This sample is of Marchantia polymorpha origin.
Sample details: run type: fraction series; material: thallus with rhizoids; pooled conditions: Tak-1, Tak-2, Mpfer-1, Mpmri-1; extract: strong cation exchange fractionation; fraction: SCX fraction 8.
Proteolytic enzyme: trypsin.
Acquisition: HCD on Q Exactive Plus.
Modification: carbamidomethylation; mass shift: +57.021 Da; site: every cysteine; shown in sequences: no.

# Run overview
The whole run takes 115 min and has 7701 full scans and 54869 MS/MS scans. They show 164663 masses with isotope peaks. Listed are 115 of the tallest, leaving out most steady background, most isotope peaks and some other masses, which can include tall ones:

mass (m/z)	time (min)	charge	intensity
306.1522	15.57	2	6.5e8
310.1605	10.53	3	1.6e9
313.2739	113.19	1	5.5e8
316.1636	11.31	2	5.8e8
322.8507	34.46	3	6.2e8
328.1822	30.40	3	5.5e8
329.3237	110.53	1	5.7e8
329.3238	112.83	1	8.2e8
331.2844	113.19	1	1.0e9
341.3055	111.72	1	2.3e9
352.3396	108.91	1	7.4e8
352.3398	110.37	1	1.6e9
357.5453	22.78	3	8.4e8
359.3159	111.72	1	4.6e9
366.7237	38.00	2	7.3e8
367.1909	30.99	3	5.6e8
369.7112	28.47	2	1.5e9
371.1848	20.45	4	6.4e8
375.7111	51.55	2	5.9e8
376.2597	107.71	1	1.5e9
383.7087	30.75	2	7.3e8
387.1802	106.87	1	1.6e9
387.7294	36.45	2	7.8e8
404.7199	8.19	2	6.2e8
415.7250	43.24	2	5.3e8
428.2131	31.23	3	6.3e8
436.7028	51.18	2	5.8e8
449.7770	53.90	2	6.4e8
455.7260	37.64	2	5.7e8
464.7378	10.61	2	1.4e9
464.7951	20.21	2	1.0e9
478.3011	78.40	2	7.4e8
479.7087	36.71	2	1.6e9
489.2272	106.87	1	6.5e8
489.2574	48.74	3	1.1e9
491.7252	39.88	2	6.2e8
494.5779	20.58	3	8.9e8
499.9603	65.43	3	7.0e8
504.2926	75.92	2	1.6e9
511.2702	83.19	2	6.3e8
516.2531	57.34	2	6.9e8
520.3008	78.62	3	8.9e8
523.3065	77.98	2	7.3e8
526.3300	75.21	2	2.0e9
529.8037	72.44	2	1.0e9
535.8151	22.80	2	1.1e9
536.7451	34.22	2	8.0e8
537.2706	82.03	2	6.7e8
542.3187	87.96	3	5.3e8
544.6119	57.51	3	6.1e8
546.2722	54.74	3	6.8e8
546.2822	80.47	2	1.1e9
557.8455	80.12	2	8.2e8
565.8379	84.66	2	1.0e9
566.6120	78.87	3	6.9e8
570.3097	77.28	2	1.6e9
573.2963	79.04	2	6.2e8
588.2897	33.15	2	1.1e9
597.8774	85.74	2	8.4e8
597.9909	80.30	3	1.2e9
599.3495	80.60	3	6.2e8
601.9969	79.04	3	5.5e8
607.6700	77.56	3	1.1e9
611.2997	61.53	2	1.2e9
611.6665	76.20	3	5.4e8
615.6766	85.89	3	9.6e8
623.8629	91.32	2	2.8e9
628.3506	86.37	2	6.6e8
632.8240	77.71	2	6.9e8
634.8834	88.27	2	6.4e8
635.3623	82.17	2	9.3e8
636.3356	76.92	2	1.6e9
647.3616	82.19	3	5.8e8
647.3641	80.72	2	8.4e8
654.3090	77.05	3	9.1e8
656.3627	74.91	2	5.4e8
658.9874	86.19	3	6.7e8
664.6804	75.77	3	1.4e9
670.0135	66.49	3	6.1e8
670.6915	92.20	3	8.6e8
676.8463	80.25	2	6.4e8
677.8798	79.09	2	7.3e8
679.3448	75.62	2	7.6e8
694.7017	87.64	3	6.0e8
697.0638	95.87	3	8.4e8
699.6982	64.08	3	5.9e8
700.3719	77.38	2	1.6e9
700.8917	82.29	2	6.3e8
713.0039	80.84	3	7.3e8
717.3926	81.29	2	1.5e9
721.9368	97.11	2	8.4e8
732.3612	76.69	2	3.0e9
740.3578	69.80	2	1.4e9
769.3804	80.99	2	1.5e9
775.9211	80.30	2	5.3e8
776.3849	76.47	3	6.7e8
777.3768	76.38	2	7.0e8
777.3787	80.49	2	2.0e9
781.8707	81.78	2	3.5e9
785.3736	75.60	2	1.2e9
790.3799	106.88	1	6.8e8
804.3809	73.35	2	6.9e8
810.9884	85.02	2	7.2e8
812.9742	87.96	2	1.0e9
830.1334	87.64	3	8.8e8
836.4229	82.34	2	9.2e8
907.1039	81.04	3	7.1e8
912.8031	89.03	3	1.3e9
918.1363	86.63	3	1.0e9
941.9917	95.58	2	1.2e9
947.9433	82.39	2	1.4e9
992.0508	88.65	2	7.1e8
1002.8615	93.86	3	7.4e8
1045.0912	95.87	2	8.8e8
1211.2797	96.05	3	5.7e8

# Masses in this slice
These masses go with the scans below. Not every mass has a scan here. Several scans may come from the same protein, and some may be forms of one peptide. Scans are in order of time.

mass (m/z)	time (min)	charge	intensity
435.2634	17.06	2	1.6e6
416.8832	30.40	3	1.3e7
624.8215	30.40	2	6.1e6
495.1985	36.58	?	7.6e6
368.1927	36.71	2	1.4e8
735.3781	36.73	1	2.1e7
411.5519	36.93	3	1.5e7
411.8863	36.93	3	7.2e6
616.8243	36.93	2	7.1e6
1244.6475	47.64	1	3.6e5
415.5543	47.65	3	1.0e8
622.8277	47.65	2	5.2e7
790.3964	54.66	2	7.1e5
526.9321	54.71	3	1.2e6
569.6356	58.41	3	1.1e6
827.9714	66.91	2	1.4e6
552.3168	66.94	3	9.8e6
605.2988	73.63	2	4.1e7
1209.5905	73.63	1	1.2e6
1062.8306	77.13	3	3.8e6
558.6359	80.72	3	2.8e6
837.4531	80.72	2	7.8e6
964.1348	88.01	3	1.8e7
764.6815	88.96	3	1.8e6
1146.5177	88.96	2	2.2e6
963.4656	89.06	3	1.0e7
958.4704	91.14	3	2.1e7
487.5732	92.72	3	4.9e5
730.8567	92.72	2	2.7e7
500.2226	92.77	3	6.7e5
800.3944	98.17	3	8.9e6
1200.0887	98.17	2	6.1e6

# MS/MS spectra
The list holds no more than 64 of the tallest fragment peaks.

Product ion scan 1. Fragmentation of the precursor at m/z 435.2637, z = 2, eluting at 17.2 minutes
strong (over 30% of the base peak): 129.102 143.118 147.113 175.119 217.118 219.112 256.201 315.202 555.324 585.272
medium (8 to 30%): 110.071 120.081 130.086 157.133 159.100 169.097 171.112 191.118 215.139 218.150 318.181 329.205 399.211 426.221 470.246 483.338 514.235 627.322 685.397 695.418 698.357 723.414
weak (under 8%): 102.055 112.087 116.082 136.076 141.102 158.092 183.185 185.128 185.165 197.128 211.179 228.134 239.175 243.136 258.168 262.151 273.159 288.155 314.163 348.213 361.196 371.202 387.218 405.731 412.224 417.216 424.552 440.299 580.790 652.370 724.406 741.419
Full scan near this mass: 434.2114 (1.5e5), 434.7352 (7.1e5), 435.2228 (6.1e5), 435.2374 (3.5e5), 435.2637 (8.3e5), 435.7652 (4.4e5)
Possible peptides:
1) ALVRDPAK [0.99]
Protein: NAD(P)-binding domain-containing protein (AXG93_685s1050, A0A176WFE3)
Fragment ions:
555.324,b5
315.202,y3
147.113,y1
256.201,a3
129.102,y1-H2O
130.086,y1-NH3
723.414,b7
157.133,a2
695.418,a7
218.150,y2
685.397,y6
318.181,b6-NH3++
185.128,b2
112.087,immonium R-NH3
652.370,b6
440.299,b4
371.202,internal-VRD

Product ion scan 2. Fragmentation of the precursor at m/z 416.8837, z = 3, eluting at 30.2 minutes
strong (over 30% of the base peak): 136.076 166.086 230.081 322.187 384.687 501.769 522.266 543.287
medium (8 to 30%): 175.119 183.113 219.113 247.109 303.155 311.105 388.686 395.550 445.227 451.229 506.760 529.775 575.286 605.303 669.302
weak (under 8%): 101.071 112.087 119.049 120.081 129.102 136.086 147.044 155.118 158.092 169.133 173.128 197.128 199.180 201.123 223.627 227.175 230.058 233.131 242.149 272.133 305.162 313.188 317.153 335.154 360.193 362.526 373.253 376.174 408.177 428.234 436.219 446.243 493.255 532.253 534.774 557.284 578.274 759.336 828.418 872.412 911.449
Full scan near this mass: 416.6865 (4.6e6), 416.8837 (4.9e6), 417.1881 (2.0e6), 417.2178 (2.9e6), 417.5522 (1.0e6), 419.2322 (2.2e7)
Possible peptides:
1) VM(+15.99)ILSQDRDR [0.99]
Protein: S1 motif domain-containing protein (MARPO_0018s0004, A0A2R6XFC3)
Fragment ions:
501.769,y8++
543.287,y9-CH4SO++
445.227,y7++
175.119,y1
247.109,b2
395.550,precursor-CH4SO+++
575.286,y9++
219.113,a2
388.686,y6++
183.113,b2-CH4SO
223.627,y3++
759.336,y6-NH3
158.092,y1-NH3
112.087,immonium R-NH3
446.243,y3
872.412,y7-NH3
101.071,immonium Q
493.255,y8-NH3++
428.234,y3-H2O
272.133,y2-H2O
360.193,b3
436.219,y7-H2O++

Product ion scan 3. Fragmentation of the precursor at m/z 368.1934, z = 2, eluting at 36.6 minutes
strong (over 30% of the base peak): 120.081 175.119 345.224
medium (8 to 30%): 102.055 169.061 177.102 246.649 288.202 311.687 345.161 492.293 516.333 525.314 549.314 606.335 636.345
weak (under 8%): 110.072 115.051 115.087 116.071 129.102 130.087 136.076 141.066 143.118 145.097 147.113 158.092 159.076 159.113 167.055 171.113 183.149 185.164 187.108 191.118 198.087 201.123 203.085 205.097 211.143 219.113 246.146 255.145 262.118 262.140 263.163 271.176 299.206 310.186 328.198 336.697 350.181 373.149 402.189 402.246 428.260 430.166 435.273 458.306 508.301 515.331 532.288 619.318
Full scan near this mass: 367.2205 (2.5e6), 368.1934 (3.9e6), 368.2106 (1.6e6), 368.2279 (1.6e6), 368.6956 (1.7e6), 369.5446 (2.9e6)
Possible peptides:
1) EGGFGLR [0.99]
Protein: S1 motif domain-containing protein (MARPO_0018s0004, A0A2R6XFC3)
Fragment ions:
120.081,immonium F
345.224,y3
175.119,y1
177.102,internal-GF-CO
549.314,y5
169.061,b2-H2O
288.202,y2
492.293,y4
246.649,y4++
606.335,y6
102.055,a1
158.092,y1-NH3
205.097,internal-GF
143.118,internal-GL-CO
171.113,internal-GL
373.149,b4-H2O
271.176,y2-NH3
328.198,y3-NH3
115.051,internal-GG
159.076,a2
532.288,y5-NH3
262.118,internal-GGF

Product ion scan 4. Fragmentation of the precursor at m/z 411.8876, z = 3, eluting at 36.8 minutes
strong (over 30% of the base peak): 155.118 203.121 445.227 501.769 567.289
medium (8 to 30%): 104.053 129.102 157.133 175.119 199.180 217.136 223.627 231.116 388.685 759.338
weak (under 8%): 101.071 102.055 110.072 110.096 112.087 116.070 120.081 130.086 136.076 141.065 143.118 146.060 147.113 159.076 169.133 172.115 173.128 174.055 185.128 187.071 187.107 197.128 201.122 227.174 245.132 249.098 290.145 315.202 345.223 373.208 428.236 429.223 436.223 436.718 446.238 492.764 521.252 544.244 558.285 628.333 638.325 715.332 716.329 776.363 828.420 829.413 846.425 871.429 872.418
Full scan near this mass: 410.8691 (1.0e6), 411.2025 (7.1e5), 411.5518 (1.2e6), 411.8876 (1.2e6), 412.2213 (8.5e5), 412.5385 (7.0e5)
Possible peptides:
1) VMILSQDRDR as its M+1 isotope [0.99]
Protein: S1 motif domain-containing protein (MARPO_0018s0004, A0A2R6XFC3)
Fragment ions:
501.769,y8++
567.289,y9++
203.121,a2
445.227,y7++
175.119,y1
388.685,y6++
231.116,b2
217.136,internal-MI-CO
759.338,y6-NH3
223.627,y3++
199.180,internal-IL-CO
104.053,immonium M
872.418,y7-NH3
245.132,internal-MI
112.087,immonium R-NH3
227.174,internal-IL
492.764,y8-H2O++
428.236,y3-H2O
436.223,y7-H2O++
544.244,y4-NH3
201.122,internal-LS
436.718,y7-NH3++
290.145,y2
776.363,y6
173.128,internal-LS-CO
429.223,y3-NH3
871.429,y7-H2O
558.285,y9-H2O++
101.071,immonium Q
521.252,b9-NH3++

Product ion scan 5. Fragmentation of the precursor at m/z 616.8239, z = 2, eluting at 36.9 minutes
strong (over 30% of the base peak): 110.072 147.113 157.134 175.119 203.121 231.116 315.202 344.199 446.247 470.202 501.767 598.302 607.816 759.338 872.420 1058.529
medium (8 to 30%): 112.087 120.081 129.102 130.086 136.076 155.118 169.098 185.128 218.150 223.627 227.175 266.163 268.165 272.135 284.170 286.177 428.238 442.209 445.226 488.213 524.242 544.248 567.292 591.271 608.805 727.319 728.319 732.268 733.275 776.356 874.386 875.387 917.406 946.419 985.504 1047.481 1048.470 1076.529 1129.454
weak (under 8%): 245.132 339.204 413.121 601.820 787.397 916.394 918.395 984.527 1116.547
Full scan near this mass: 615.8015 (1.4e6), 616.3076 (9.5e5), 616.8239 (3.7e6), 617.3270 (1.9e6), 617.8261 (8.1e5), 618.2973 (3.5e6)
Against scan 2, the neutral mass is about 16.00 Da lighter. Recurring here: that scan's y1, y3, y7++ and y8++. Shifted by that mass, divided by the ion's charge: scan 2's b2 to 231.116, b3 to 344.199, y9++ to 567.292.
Possible peptides:
1) VMILSQDRDR [0.99]
Protein: S1 motif domain-containing protein (MARPO_0018s0004, A0A2R6XFC3)
Fragment ions:
175.119,y1
231.116,b2
1058.529,b9
203.121,a2
607.816,precursor-H2O++
344.199,b3
759.338,y6-NH3
872.420,y7-NH3
501.767,y8++
446.247,y3
567.292,y9++
428.238,y3-H2O
985.504,y8-NH3
112.087,immonium R-NH3
445.226,y7++
272.135,y2-H2O
776.356,y6
227.175,internal-IL
544.248,y4-NH3
245.132,internal-MI
984.527,y8-H2O
787.397,b7
1116.547,y9-NH3
Further peaks fit a co-eluting peptide: ALTAFHCDPAK (2+, m/z 615.80): y1 147.113, b2 185.128, y2 218.150, b3 286.177, y3 315.202, y6 727.319, y7 874.386, b8 916.394

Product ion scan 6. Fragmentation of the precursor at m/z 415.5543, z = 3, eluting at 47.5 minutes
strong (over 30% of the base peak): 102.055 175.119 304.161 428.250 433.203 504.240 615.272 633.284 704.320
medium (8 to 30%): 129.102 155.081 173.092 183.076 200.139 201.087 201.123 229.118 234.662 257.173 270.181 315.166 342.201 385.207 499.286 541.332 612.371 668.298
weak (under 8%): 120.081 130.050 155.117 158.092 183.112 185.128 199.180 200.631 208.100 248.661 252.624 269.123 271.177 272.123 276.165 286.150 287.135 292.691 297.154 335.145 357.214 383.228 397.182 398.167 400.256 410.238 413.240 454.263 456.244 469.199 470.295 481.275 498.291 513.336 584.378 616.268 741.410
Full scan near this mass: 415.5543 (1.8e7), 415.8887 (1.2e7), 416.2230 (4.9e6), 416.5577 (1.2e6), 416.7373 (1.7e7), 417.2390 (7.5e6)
Possible peptides:
1) AKDLLAEAEER [0.99]
Protein: S1 motif domain-containing protein (MARPO_0018s0004, A0A2R6XFC3)
Fragment ions:
504.240,y4
304.161,y2
633.284,y5
102.055,immonium E
433.203,y3
175.119,y1
615.272,y5-H2O
704.320,y6
428.250,b4
201.087,internal-AE
541.332,b5
173.092,internal-AE-CO
385.207,internal-LAEA
315.166,b3
612.371,b6
342.201,internal-DLL
229.118,internal-DL
183.076,internal-AE-H2O
200.139,b2
201.123,internal-DL-CO
158.092,y1-NH3
208.100,y3-H2O++
287.135,y2-NH3
413.240,internal-DLLA
470.295,internal-KDLL
400.256,a4
272.123,internal-AEA
357.214,internal-KDL
741.410,b7
513.336,a5
252.624,y4++
584.378,a6
410.238,b4-H2O
185.128,internal-LA
286.150,y2-H2O
183.112,b2-NH3
297.154,b3-H2O

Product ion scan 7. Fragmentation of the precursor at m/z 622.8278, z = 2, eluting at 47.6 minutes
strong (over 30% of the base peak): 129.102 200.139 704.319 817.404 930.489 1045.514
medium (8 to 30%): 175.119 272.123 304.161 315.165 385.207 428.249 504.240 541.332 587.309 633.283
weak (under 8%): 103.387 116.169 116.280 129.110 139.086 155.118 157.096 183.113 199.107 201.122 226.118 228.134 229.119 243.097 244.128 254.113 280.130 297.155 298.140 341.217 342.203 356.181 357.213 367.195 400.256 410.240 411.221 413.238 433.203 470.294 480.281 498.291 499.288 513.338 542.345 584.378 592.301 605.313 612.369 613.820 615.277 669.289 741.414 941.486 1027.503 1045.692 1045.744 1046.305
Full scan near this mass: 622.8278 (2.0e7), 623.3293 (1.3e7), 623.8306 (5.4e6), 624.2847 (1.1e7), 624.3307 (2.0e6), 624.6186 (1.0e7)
Same neutral mass as scan 6, at another charge and at about the same time. The peaks in common include that scan's b6, b7, y1, y2, y3, y4, y5 and y6.
Possible peptides:
1) AKDLLAEAEER [0.99]
Protein: S1 motif domain-containing protein (MARPO_0018s0004, A0A2R6XFC3)
Fragment ions:
704.319,y6
1045.514,y9
817.404,y7
930.489,y8
200.139,b2
315.165,b3
633.283,y5
385.207,internal-LAEA
304.161,y2
587.309,y10++
428.249,b4
504.240,y4
541.332,b5
175.119,y1
272.123,internal-AEA
513.338,a5
297.155,b3-H2O
183.113,b2-NH3
400.256,a4
342.203,internal-DLL
229.119,internal-DL
612.369,b6
613.820,precursor-H2O++
470.294,internal-KDLL
410.240,b4-H2O
433.203,y3
357.213,internal-KDL
254.113,internal-AEA-H2O
201.122,internal-DL-CO
941.486,b9
413.238,internal-DLLA
615.277,y5-H2O
411.221,b4-NH3
741.414,b7
584.378,a6
1027.503,y9-H2O
244.128,internal-KD
298.140,b3-NH3

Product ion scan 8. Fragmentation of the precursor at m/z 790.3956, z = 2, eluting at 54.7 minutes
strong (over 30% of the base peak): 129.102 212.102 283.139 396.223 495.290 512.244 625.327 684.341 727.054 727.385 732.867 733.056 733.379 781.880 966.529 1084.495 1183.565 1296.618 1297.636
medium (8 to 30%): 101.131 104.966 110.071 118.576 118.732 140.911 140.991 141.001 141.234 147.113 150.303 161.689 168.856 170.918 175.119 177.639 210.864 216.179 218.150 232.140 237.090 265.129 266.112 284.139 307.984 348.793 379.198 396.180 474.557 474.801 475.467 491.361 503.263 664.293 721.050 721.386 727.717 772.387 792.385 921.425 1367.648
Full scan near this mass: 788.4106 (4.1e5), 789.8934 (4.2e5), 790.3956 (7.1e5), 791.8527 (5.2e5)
Possible peptides:
1) NPALVYEKADEMAK as its M+1 isotope [0.99]
Protein: S1 motif domain-containing protein (MARPO_0018s0004, A0A2R6XFC3)
Fragment ions:
1084.495,y9
1183.565,y10
212.102,b2
283.139,b3
396.223,b4
129.102,y1-H2O
495.290,b5
732.867,y13++
684.341,y12++
379.198,b4-NH3
147.113,y1
664.293,y6
921.425,y8
218.150,y2
266.112,b3-NH3
792.385,y7
265.129,b3-H2O

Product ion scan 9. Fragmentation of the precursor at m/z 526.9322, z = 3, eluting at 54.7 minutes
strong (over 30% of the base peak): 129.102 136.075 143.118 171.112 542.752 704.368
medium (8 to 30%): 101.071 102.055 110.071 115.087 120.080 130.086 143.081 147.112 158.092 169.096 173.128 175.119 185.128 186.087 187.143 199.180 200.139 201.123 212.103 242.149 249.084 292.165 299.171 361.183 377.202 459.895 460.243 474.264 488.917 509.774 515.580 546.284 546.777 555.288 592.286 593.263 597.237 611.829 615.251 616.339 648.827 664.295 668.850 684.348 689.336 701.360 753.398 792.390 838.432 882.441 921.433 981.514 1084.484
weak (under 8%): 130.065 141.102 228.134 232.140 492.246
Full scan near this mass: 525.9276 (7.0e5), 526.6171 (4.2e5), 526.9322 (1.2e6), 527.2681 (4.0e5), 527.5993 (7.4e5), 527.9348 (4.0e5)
Possible peptides:
1) NPALVYEKADEMAK [0.99]
Protein: S1 motif domain-containing protein (MARPO_0018s0004, A0A2R6XFC3)
Fragment ions:
136.075,immonium Y
129.102,y1-H2O
542.752,y9++
147.112,y1
592.286,y10++
664.295,y6
488.917,y13+++
130.086,y1-NH3
792.390,y7
648.827,y11++
200.139,y2-H2O
212.103,b2
684.348,y12++
102.055,immonium E
921.433,y8
201.123,y2-NH3
593.263,y5
492.246,internal-YEKA

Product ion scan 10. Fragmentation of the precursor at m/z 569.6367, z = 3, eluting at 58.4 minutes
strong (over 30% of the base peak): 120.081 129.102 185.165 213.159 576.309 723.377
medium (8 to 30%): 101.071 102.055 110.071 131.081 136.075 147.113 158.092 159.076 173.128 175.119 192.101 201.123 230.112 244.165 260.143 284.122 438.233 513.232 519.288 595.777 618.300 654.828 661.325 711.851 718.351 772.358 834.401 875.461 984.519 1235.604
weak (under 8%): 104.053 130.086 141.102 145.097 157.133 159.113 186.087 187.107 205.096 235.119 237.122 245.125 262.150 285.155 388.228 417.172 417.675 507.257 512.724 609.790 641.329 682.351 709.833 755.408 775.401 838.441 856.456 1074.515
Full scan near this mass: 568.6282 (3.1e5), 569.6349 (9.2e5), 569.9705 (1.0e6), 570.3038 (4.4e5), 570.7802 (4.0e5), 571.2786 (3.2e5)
Possible peptides:
1) VIMKPADTQFGGSISR [0.99]
Protein: NAD(P)-binding domain-containing protein (AXG93_685s1050, A0A176WFE3)
Fragment ions:
576.309,y6
185.165,a2
120.081,immonium F
723.377,y7
213.159,b2
519.288,y5
101.071,immonium Q
175.119,y1
260.143,internal-MK
1235.604,y12
984.519,b9
618.300,y12++
513.232,internal-PADTQ
173.128,internal-SI-CO
158.092,y1-NH3
201.123,internal-SI
230.112,internal-TQ
284.122,internal-PAD
834.401,y8-NH3
856.456,b8
609.790,y12-NH3++
104.053,immonium M
262.150,y2
205.096,internal-FG
682.351,y13++
838.441,b8-H2O
245.125,y2-NH3
755.408,b7

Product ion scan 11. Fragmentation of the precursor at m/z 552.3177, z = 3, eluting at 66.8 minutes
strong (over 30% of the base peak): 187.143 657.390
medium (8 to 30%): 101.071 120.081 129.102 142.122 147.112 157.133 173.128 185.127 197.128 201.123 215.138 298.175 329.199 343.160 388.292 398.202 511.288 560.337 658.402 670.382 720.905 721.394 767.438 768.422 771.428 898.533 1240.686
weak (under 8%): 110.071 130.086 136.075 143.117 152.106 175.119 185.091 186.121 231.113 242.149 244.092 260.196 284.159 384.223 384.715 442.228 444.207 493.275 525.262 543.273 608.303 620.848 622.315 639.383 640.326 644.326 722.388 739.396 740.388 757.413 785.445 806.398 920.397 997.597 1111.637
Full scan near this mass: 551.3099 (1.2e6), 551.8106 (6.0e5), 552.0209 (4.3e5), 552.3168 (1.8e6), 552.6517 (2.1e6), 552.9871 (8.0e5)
Possible peptides:
1) ITTVENVLQPGDKLK [0.99]
Protein: S1 motif domain-containing protein (MARPO_0018s0004, A0A2R6XFC3)
Fragment ions:
657.390,y6
187.143,a2
215.138,b2
898.533,y8
768.422,y7-NH3
173.128,internal-TV-CO
129.102,y1-H2O
720.905,y13++
101.071,immonium Q
398.202,internal-PGDK
771.428,y14++
201.123,internal-TV
329.199,y6++
147.112,y1
343.160,internal-VEN
670.382,y12++
511.288,internal-PGDKL
298.175,b3-H2O
767.438,y7-H2O
560.337,y5
388.292,y3
197.128,b2-H2O
1240.686,y11
620.848,y11++
785.445,y7
757.413,b7
242.149,internal-LQ
130.086,y1-NH3
244.092,internal-EN
639.383,y6-H2O
997.597,y9
444.207,internal-TVEN
1111.637,y10
384.715,y7-NH3++
739.396,b7-H2O
740.388,b7-NH3
260.196,y2
384.223,y7-H2O++
640.326,b6-H2O
442.228,internal-VENV

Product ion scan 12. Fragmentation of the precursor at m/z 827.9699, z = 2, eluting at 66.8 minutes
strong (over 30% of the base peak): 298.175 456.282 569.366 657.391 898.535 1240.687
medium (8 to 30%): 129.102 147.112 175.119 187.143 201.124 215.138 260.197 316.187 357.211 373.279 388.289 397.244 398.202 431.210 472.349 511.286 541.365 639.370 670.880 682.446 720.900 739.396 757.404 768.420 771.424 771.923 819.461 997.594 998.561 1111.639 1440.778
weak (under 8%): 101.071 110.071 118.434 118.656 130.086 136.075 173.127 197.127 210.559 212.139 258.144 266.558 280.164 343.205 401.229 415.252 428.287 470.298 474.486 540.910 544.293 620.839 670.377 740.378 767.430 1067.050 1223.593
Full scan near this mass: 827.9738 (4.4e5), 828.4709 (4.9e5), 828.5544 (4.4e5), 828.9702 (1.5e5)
The same neutral mass as scan 11, at another charge and at about the same time. Recurring here: that scan's y8, y9, y10, y11, y11++, y12++, y13++ and y14++.
Possible peptides:
1) ITTVENVLQPGDKLK [0.99]
Protein: S1 motif domain-containing protein (MARPO_0018s0004, A0A2R6XFC3)
Fragment ions:
657.391,y6
898.535,y8
1240.687,y11
298.175,b3-H2O
771.923,y14++ isotope
771.424,y14++
1111.639,y10
720.900,y13++
129.102,y1-H2O
997.594,y9
768.420,y7-NH3
757.404,b7
147.112,y1
215.138,b2
357.211,internal-DKL
187.143,a2
998.561,b9
431.210,internal-TTVE
398.202,internal-PGDK
201.124,internal-TV
739.396,b7-H2O
316.187,b3
397.244,b4-H2O
388.289,y3
260.197,y2
511.286,internal-PGDKL
1440.778,y13
819.461,precursor-NH3++
639.370,y6-H2O
173.127,internal-TV-CO
740.378,b7-NH3
197.127,b2-H2O
130.086,y1-NH3
620.839,y11++
415.252,b4
767.430,y7-H2O
544.293,b5
670.377,y12++
101.071,immonium Q

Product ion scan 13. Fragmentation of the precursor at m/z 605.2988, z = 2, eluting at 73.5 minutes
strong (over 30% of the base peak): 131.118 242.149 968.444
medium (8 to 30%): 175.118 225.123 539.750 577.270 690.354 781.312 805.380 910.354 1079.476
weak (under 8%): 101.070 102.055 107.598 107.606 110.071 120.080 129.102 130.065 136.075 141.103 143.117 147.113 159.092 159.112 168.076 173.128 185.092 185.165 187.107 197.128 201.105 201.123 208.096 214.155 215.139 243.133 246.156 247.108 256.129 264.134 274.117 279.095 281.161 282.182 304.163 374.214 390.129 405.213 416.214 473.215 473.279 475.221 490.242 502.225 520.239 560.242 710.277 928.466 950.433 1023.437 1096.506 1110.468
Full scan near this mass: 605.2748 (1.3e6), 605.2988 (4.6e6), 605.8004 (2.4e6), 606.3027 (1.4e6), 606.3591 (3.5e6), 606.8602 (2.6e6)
Possible peptides:
1) LQYDISWER [0.99]
Protein: S1 motif domain-containing protein (MARPO_0018s0004, A0A2R6XFC3)
Fragment ions:
968.444,y7
242.149,b2
690.354,y5
805.380,y6
577.270,y4
225.123,b2-NH3
539.750,y8-H2O++
1079.476,y8-NH3
175.118,y1
490.242,y3
173.128,internal-IS-CO
1096.506,y8
201.123,internal-IS
136.075,immonium Y
214.155,a2
304.163,y2
950.433,y7-H2O
102.055,immonium E
159.092,immonium W
274.117,internal-SW
520.239,b4
473.215,y3-NH3
405.213,b3
560.242,y4-NH3
502.225,b4-H2O
279.095,internal-YD
101.070,immonium Q

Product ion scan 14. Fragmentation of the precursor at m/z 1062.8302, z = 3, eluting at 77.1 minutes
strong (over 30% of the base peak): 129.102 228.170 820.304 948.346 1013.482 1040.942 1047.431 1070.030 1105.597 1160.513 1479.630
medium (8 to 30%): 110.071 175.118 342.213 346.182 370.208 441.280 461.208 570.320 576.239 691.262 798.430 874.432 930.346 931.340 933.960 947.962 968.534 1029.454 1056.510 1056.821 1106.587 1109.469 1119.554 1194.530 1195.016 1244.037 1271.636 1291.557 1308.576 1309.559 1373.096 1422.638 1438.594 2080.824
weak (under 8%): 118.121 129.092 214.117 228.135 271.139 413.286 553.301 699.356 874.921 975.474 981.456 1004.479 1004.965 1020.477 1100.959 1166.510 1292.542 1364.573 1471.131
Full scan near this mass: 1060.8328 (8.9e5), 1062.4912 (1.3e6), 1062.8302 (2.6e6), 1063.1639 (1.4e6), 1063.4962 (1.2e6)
Possible peptides:
1) VKNVEEVGLHPGTEEEFMIVQEDDDNGR as its M+1 isotope [0.99]
Protein: S1 motif domain-containing protein (MARPO_0018s0004, A0A2R6XFC3)
Fragment ions:
1047.431,y9
1070.030,b19++
1160.513,y10
1040.942,y18++
1013.482,b18++
228.170,b2
1105.597,b10
820.304,y7
346.182,y3
1373.096,y24++
1056.821,precursor-NH3+++
947.962,b17++
1291.557,y11
342.213,b3
691.262,y6
1194.530,y21++
874.432,b16++
576.239,y5
931.340,y8-NH3
461.208,y4
1422.638,y25++
1109.469,y19++
1308.576,y23++
1119.554,b20++
110.071,immonium H
1244.037,y22++
968.534,b9
175.118,y1
441.280,b4
930.346,y8-H2O
570.320,b5
798.430,b7
699.356,b6
1004.965,b18-NH3++
1471.131,y26-NH3++
1004.479,b18-H2O++
214.117,internal-NV
1364.573,y24-NH3++
1100.959,y19-NH3++
228.135,internal-VQ
413.286,a4
553.301,b10++

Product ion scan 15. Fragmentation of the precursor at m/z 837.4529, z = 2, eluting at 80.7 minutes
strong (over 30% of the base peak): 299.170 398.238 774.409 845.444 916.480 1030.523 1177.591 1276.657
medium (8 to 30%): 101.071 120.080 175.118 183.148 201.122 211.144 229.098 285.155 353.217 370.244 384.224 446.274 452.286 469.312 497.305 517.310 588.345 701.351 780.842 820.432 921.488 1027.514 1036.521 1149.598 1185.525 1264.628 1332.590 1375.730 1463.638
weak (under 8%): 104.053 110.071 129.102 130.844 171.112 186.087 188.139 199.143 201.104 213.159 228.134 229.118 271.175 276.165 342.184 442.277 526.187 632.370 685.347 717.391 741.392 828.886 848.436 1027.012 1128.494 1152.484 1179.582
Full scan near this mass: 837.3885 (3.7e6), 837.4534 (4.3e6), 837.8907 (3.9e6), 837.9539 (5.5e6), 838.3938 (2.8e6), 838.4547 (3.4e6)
Possible peptides:
1) LGQVVFNAAGEAAGLTR [0.99]
Protein: NAD(P)-binding domain-containing protein (AXG93_685s1050, A0A176WFE3)
Fragment ions:
1177.591,y12
299.170,b3
1276.657,y13
1030.523,y11
845.444,y9
398.238,b4
774.409,y8
916.480,y10
101.071,immonium Q
370.244,a4
175.118,y1
285.155,internal-GQV
588.345,y6
497.305,b5
1375.730,y14
446.274,y4
384.224,internal-GQVV
469.312,a5
517.310,y5
120.080,immonium F
186.087,internal-GQ
228.134,internal-QV
171.112,b2
276.165,y2
717.391,y7
271.175,a3
199.143,internal-VV
741.392,b7-NH3

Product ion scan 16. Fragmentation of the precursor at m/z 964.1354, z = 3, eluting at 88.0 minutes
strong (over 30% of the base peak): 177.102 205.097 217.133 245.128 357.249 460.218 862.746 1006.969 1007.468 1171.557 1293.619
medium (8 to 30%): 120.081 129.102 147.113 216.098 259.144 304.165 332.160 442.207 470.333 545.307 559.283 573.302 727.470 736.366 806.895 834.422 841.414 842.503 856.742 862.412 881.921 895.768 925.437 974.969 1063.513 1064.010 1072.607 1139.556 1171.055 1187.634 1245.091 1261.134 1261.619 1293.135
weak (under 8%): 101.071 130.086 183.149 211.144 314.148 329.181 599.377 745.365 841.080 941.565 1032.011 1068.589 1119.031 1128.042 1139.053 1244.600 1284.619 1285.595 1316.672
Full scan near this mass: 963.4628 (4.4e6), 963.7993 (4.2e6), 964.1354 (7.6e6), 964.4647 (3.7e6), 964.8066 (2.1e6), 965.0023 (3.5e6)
Possible peptides:
1) GFVPFSQIYSGM(+15.99)NQEDMVDKELPLK as its M+2 isotope [0.99]
Protein: S1 motif domain-containing protein (MARPO_0018s0004, A0A2R6XFC3)
Fragment ions:
205.097,b2
862.746,y22+++ isotope
357.249,y3
177.102,a2
217.133,internal-PF-CO
1007.468,y17++ isotope
1171.557,y20++ isotope
245.128,internal-PF
1006.969,y17++
460.218,internal-PFSQ
573.302,internal-PFSQI
862.412,y22+++
304.165,b3
1064.010,y18++ isotope
120.081,immonium F
470.333,y4
1171.055,y20++
332.160,internal-PFS
147.113,y1
925.437,y16++
727.470,y6
736.366,internal-PFSQIY
1063.513,y18++
842.503,y7
216.098,internal-SQ
1245.091,y21++ isotope
129.102,y1-H2O
974.969,y17-CH4SO++
1139.556,y20-CH4SO++ isotope
881.921,y15++
1072.607,y9
1187.634,y10
211.144,internal-LP
1316.672,y11
599.377,y5
329.181,internal-SQI
130.086,y1-NH3
941.565,y8
1139.053,y20-CH4SO++
745.365,b7-H2O
183.149,internal-LP-CO
1244.600,y21++
101.071,immonium Q
1119.031,y19-NH3++
314.148,internal-PFS-H2O

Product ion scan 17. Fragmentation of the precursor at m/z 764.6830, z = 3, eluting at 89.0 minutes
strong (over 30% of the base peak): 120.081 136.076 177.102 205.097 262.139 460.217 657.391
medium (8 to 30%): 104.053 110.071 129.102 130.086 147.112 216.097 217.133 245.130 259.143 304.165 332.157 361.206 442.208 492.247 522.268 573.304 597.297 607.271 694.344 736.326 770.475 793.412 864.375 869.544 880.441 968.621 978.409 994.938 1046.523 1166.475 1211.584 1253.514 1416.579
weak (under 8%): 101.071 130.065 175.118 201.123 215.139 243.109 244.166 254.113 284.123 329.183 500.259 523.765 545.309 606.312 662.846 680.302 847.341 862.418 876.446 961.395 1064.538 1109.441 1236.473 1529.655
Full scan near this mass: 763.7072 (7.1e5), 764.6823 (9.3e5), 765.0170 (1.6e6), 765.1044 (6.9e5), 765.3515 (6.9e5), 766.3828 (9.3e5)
Possible peptides:
1) GFVPFSQIYSGMNQEDMVDK [0.99]
Protein: S1 motif domain-containing protein (MARPO_0018s0004, A0A2R6XFC3)
Fragment ions:
205.097,b2
120.081,immonium F
177.102,a2
136.076,immonium Y
460.217,internal-PFSQ
262.139,y2
573.304,internal-PFSQI
1416.579,y12
1253.514,y11
978.409,y8
104.053,immonium M
304.165,b3
217.133,internal-PF-CO
736.326,y6
147.112,y1
1166.475,y10
245.130,internal-PF
129.102,y1-H2O
607.271,y5
994.938,y17++
332.157,internal-PFS
492.247,y4
864.375,y7
361.206,y3
216.097,internal-SQ
130.086,y1-NH3
329.183,internal-SQI
876.446,b8
1109.441,y9
101.071,immonium Q
961.395,y8-NH3
1236.473,y11-NH3
1529.655,y13
847.341,y7-NH3
243.109,internal-NQ

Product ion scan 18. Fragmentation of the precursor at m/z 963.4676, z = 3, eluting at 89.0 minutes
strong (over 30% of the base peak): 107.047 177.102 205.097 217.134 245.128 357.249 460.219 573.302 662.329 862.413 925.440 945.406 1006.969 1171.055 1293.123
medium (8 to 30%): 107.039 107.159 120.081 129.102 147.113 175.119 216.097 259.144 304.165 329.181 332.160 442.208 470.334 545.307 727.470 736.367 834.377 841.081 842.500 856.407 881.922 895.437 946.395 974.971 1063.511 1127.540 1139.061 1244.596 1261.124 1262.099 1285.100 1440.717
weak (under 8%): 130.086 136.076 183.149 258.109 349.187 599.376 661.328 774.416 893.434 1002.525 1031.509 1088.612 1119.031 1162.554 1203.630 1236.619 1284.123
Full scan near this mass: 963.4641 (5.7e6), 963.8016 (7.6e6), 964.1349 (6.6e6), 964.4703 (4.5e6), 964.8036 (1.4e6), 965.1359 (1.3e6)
Compared with scan 17, the neutral mass is about 596.35 Da heavier. Recurring here: that scan's b2, b3 and y1. Shifted by that mass, divided by the ion's charge: scan 17's y4 to 1088.612 (y9 here), y5 to 1203.630 (y10 here), y17++ to 1293.123 (y22++ here).
Possible peptides:
1) GFVPFSQIYSGMNQEDM(+15.99)VDKELPLK [0.95]
Protein: S1 motif domain-containing protein (MARPO_0018s0004, A0A2R6XFC3)
Fragment ions:
205.097,b2
862.413,y22+++
1293.123,y22++
357.249,y3
1006.969,y17++
177.102,a2
217.134,internal-PF-CO
1171.055,y20++
245.128,internal-PF
460.219,internal-PFSQ
573.302,internal-PFSQI
925.440,y16++
1063.511,y18++
304.165,b3
1261.124,y22-CH4SO++
332.160,internal-PFS
120.081,immonium F
470.334,y4
147.113,y1
974.971,y17-CH4SO++
727.470,y6
881.922,y15++
1244.596,y21++
1139.061,y20-CH4SO++
129.102,y1-H2O
1127.540,y19++
329.181,internal-SQI
895.437,y23+++
842.500,y7
736.367,internal-PFSQIY
216.097,internal-SQ
1031.509,y18-CH4SO++
1119.031,y19-NH3++
258.109,internal-QE
1088.612,y9
599.376,y5
1284.123,y22-H2O++
1162.554,y20-NH3++
130.086,y1-NH3
893.434,y16-CH4SO++
1203.630,y10
136.076,immonium Y

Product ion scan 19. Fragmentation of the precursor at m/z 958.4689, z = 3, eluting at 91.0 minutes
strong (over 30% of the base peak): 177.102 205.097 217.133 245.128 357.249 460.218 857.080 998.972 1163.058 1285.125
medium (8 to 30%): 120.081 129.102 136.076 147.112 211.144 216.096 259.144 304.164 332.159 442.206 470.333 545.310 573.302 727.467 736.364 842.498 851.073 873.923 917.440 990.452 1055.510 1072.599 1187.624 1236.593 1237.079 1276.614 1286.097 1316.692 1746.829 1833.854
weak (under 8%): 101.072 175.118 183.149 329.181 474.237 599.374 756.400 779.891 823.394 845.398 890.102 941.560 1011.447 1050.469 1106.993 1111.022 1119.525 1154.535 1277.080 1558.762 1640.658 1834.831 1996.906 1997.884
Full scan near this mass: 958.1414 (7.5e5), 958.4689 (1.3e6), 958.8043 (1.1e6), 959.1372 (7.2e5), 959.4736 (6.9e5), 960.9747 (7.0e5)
Possible peptides:
1) GFVPFSQIYSGMNQEDMVDKELPLK as its M+1 isotope [0.99]
Protein: S1 motif domain-containing protein (MARPO_0018s0004, A0A2R6XFC3)
Fragment ions:
205.097,b2
357.249,y3
1285.125,y22++
998.972,y17++
177.102,a2
857.080,y22+++
217.133,internal-PF-CO
1163.058,y20++
460.218,internal-PFSQ
245.128,internal-PF
573.302,internal-PFSQI
1055.510,y18++
917.440,y16++
304.164,b3
120.081,immonium F
470.333,y4
147.112,y1
332.159,internal-PFS
842.498,y7
736.364,internal-PFSQIY
727.467,y6
1236.593,y21++
1187.624,y10
873.923,y15++
129.102,y1-H2O
1276.614,y22-NH3++
216.096,internal-SQ
1072.599,y9
1833.854,y16
1316.692,y11
136.076,immonium Y
1746.829,y15
211.144,internal-LP
990.452,y17-NH3++
183.149,internal-LP-CO
941.560,y8
1996.906,y17
329.181,internal-SQI
1119.525,y19++
779.891,y13++
1558.762,y13
1111.022,y19-NH3++
890.102,y23+++
1154.535,y20-NH3++
101.072,immonium Q
845.398,y14++
599.374,y5
474.237,internal-MVDK

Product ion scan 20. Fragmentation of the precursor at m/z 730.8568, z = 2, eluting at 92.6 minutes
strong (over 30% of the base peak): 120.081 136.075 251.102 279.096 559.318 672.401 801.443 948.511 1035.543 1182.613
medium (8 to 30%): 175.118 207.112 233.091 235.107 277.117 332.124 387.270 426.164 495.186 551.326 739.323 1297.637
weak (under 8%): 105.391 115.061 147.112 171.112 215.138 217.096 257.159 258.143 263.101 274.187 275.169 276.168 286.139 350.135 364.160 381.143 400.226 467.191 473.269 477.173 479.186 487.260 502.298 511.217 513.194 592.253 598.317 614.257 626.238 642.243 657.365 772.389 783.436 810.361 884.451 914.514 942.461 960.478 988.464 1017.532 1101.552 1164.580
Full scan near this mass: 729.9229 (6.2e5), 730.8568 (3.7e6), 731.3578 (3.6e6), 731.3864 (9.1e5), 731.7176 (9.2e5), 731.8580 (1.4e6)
Possible peptides:
1) YDFSFEIGDLVR [0.99]
Protein: S1 motif domain-containing protein (MARPO_0018s0004, A0A2R6XFC3)
Fragment ions:
120.081,immonium F
1035.543,y9
136.075,immonium Y
279.096,b2
801.443,y7
559.318,y5
948.511,y8
672.401,y6
1182.613,y10
251.102,a2
235.107,internal-FS
387.270,y3
207.112,internal-FS-CO
175.118,y1
1297.637,y11
426.164,b3
495.186,b4-H2O
332.124,internal-DFS-H2O
277.117,internal-FE
513.194,b4
502.298,y4
783.436,y7-H2O
1017.532,y9-H2O
350.135,internal-DFS
274.187,y2
263.101,internal-DF
511.217,internal-FSFE
217.096,internal-FS-H2O
286.139,internal-IGD
257.159,y2-NH3
171.112,internal-IG

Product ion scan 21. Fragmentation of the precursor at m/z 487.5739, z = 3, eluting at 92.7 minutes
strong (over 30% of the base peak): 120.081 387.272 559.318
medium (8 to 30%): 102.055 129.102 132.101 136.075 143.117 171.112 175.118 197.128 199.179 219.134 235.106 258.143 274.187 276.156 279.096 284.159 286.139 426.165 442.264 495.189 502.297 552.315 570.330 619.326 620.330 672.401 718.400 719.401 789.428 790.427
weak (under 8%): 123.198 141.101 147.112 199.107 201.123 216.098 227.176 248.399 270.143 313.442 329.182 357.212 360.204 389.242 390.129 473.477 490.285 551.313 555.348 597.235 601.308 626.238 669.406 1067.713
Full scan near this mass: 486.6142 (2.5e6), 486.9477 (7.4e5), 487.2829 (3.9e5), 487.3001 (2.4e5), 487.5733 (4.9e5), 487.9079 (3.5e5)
The same neutral mass as scan 20, at another charge and at about the same time. Recurring here: that scan's b2, b3, y1, y2, y3, y4, y5 and y6.
Possible peptides:
1) YDFSFEIGDLVR [0.99]
Protein: S1 motif domain-containing protein (MARPO_0018s0004, A0A2R6XFC3)
Fragment ions:
559.318,y5
120.081,immonium F
387.272,y3
175.118,y1
102.055,immonium E
136.075,immonium Y
672.401,y6
279.096,b2
502.297,y4
286.139,internal-IGD
274.187,y2
143.117,internal-IG-CO
171.112,internal-IG
495.189,b4-H2O
235.106,internal-FS
426.165,b3

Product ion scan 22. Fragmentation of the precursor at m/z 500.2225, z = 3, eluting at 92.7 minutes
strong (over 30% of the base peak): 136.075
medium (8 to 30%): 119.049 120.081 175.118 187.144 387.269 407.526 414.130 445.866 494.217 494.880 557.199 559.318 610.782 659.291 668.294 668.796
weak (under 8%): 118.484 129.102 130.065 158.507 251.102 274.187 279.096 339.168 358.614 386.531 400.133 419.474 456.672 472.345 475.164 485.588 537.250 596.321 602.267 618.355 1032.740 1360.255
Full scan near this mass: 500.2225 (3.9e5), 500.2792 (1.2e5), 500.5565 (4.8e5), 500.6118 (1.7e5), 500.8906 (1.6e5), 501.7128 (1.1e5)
Compared with scan 21, the neutral mass is about 37.95 Da heavier. The peaks in common include scan 21's b2, y1, y2, y3 and y5.
Possible peptides:
1) YDFSFEIGDLVR with a calcium ion in place of two protons (+37.947 Da); the site is not settled [0.90]
Protein: S1 motif domain-containing protein (MARPO_0018s0004, A0A2R6XFC3)
Fragment ions:
136.075,immonium Y
668.796,y11++ isotope
407.526,y10+++
610.782,y10++
387.269,y3
668.294,y11++
175.118,y1
659.291,y11-H2O++
494.217,precursor-H2O+++
120.081,immonium F
559.318,y5
445.866,y11+++
537.250,y9++
274.187,y2
279.096,b2
602.267,y10-NH3++
251.102,a2

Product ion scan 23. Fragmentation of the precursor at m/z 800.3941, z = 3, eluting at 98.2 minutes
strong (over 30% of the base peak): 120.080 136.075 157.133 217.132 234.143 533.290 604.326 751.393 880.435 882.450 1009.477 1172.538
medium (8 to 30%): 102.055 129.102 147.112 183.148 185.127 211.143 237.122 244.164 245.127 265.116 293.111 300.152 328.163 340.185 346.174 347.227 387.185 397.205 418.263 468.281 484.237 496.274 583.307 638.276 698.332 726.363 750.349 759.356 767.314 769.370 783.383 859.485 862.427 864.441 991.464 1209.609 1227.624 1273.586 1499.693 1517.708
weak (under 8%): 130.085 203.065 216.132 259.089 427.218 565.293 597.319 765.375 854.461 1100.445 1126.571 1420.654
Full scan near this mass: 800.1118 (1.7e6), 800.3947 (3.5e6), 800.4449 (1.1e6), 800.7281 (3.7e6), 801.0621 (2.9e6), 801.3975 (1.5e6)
Possible peptides:
1) ALDSPLEGVPFTYEEFADALSK [0.99]
Protein: S1 motif domain-containing protein (MARPO_0018s0004, A0A2R6XFC3)
Fragment ions:
136.075,immonium Y
882.450,b9
751.393,y7
880.435,y8
1009.477,y9
604.326,y6
234.143,y2
157.133,a2
217.132,internal-PF-CO
120.080,immonium F
1172.538,y10
533.290,y5
759.356,y13++
185.127,b2
245.127,internal-PF
418.263,y4
328.163,internal-PFT-H2O
346.174,internal-PFT
1273.586,y11
265.116,internal-TY
1517.708,y13
750.349,y13-H2O++
783.383,b8
340.185,internal-PLE
237.122,internal-TY-CO
347.227,y3
293.111,internal-YE
397.205,internal-PLEG
300.152,b3
864.441,b9-H2O
496.274,internal-PLEGV
387.185,b4
129.102,y1-H2O
638.276,internal-PFTYE
726.363,b7
147.112,y1
767.314,internal-PFTYEE
102.055,immonium E
211.143,internal-PL
1209.609,b12-H2O
991.464,y9-H2O
862.427,y8-H2O
183.148,internal-PL-CO
1227.624,b12
484.237,b5
1499.693,y13-H2O
259.089,internal-EE
203.065,internal-DS
1126.571,b11
216.132,y2-H2O
1420.654,y12
597.319,b6
854.461,a9
765.375,b8-H2O
427.218,internal-SPLE
130.085,y1-NH3

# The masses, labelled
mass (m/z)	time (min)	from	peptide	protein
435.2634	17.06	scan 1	ALVRDPAK	NAD(P)-binding domain-containing protein (A0A176WFE3)
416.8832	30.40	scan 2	VM(+15.99)ILSQDRDR	S1 motif domain-containing protein (A0A2R6XFC3)
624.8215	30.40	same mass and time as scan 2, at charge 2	VM(+15.99)ILSQDRDR	S1 motif domain-containing protein (A0A2R6XFC3)
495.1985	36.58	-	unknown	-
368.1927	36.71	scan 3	EGGFGLR	S1 motif domain-containing protein (A0A2R6XFC3)
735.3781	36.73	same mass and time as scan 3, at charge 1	EGGFGLR	S1 motif domain-containing protein (A0A2R6XFC3)
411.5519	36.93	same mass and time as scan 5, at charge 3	VMILSQDRDR	S1 motif domain-containing protein (A0A2R6XFC3)
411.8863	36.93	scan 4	VMILSQDRDR as its M+1 isotope	S1 motif domain-containing protein (A0A2R6XFC3)
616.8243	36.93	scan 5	VMILSQDRDR	S1 motif domain-containing protein (A0A2R6XFC3)
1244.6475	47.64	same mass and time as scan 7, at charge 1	AKDLLAEAEER	S1 motif domain-containing protein (A0A2R6XFC3)
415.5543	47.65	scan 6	AKDLLAEAEER	S1 motif domain-containing protein (A0A2R6XFC3)
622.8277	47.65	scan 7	AKDLLAEAEER	S1 motif domain-containing protein (A0A2R6XFC3)
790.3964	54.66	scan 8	NPALVYEKADEMAK as its M+1 isotope	S1 motif domain-containing protein (A0A2R6XFC3)
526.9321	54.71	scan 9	NPALVYEKADEMAK	S1 motif domain-containing protein (A0A2R6XFC3)
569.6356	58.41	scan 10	VIMKPADTQFGGSISR	NAD(P)-binding domain-containing protein (A0A176WFE3)
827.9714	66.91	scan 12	ITTVENVLQPGDKLK	S1 motif domain-containing protein (A0A2R6XFC3)
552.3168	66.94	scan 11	ITTVENVLQPGDKLK	S1 motif domain-containing protein (A0A2R6XFC3)
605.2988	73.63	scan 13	LQYDISWER	S1 motif domain-containing protein (A0A2R6XFC3)
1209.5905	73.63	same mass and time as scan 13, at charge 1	LQYDISWER	S1 motif domain-containing protein (A0A2R6XFC3)
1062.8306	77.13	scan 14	VKNVEEVGLHPGTEEEFMIVQEDDDNGR as its M+1 isotope	S1 motif domain-containing protein (A0A2R6XFC3)
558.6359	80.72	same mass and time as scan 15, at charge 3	LGQVVFNAAGEAAGLTR	NAD(P)-binding domain-containing protein (A0A176WFE3)
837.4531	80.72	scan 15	LGQVVFNAAGEAAGLTR	NAD(P)-binding domain-containing protein (A0A176WFE3)
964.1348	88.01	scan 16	GFVPFSQIYSGM(+15.99)NQEDMVDKELPLK as its M+2 isotope	S1 motif domain-containing protein (A0A2R6XFC3)
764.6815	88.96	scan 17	GFVPFSQIYSGMNQEDMVDK	S1 motif domain-containing protein (A0A2R6XFC3)
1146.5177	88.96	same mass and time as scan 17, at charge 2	GFVPFSQIYSGMNQEDMVDK	S1 motif domain-containing protein (A0A2R6XFC3)
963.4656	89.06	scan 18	GFVPFSQIYSGMNQEDM(+15.99)VDKELPLK	S1 motif domain-containing protein (A0A2R6XFC3)
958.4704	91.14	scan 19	GFVPFSQIYSGMNQEDMVDKELPLK as its M+1 isotope	S1 motif domain-containing protein (A0A2R6XFC3)
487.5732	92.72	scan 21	YDFSFEIGDLVR	S1 motif domain-containing protein (A0A2R6XFC3)
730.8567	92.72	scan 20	YDFSFEIGDLVR	S1 motif domain-containing protein (A0A2R6XFC3)
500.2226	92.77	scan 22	YDFSFEIGDLVR and a calcium ion in place of two protons (+37.947 Da), position not fixed by the fragments	S1 motif domain-containing protein (A0A2R6XFC3)
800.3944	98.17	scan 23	ALDSPLEGVPFTYEEFADALSK	S1 motif domain-containing protein (A0A2R6XFC3)
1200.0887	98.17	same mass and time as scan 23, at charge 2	ALDSPLEGVPFTYEEFADALSK	S1 motif domain-containing protein (A0A2R6XFC3)

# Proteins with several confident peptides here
- Scans 1, 10 and 15: 3 peptides of NAD(P)-binding domain-containing protein (AXG93_685s1050, A0A176WFE3). These scans cover residues 450-466, 562-569 and 694-709 of its 749 residues.
- Scans 2, 3, 4, 5, 6, 7, 8, 9, 11, 12, 13, 14, 16, 17, 18, 19, 20, 21, 22 and 23: 11 peptides of S1 motif domain-containing protein (MARPO_0018s0004, A0A2R6XFC3). These scans cover residues 70-80, 84-117, 150-177, 185-193, 225-249, 314-338, 358-371 and 394-400 of its 426 residues.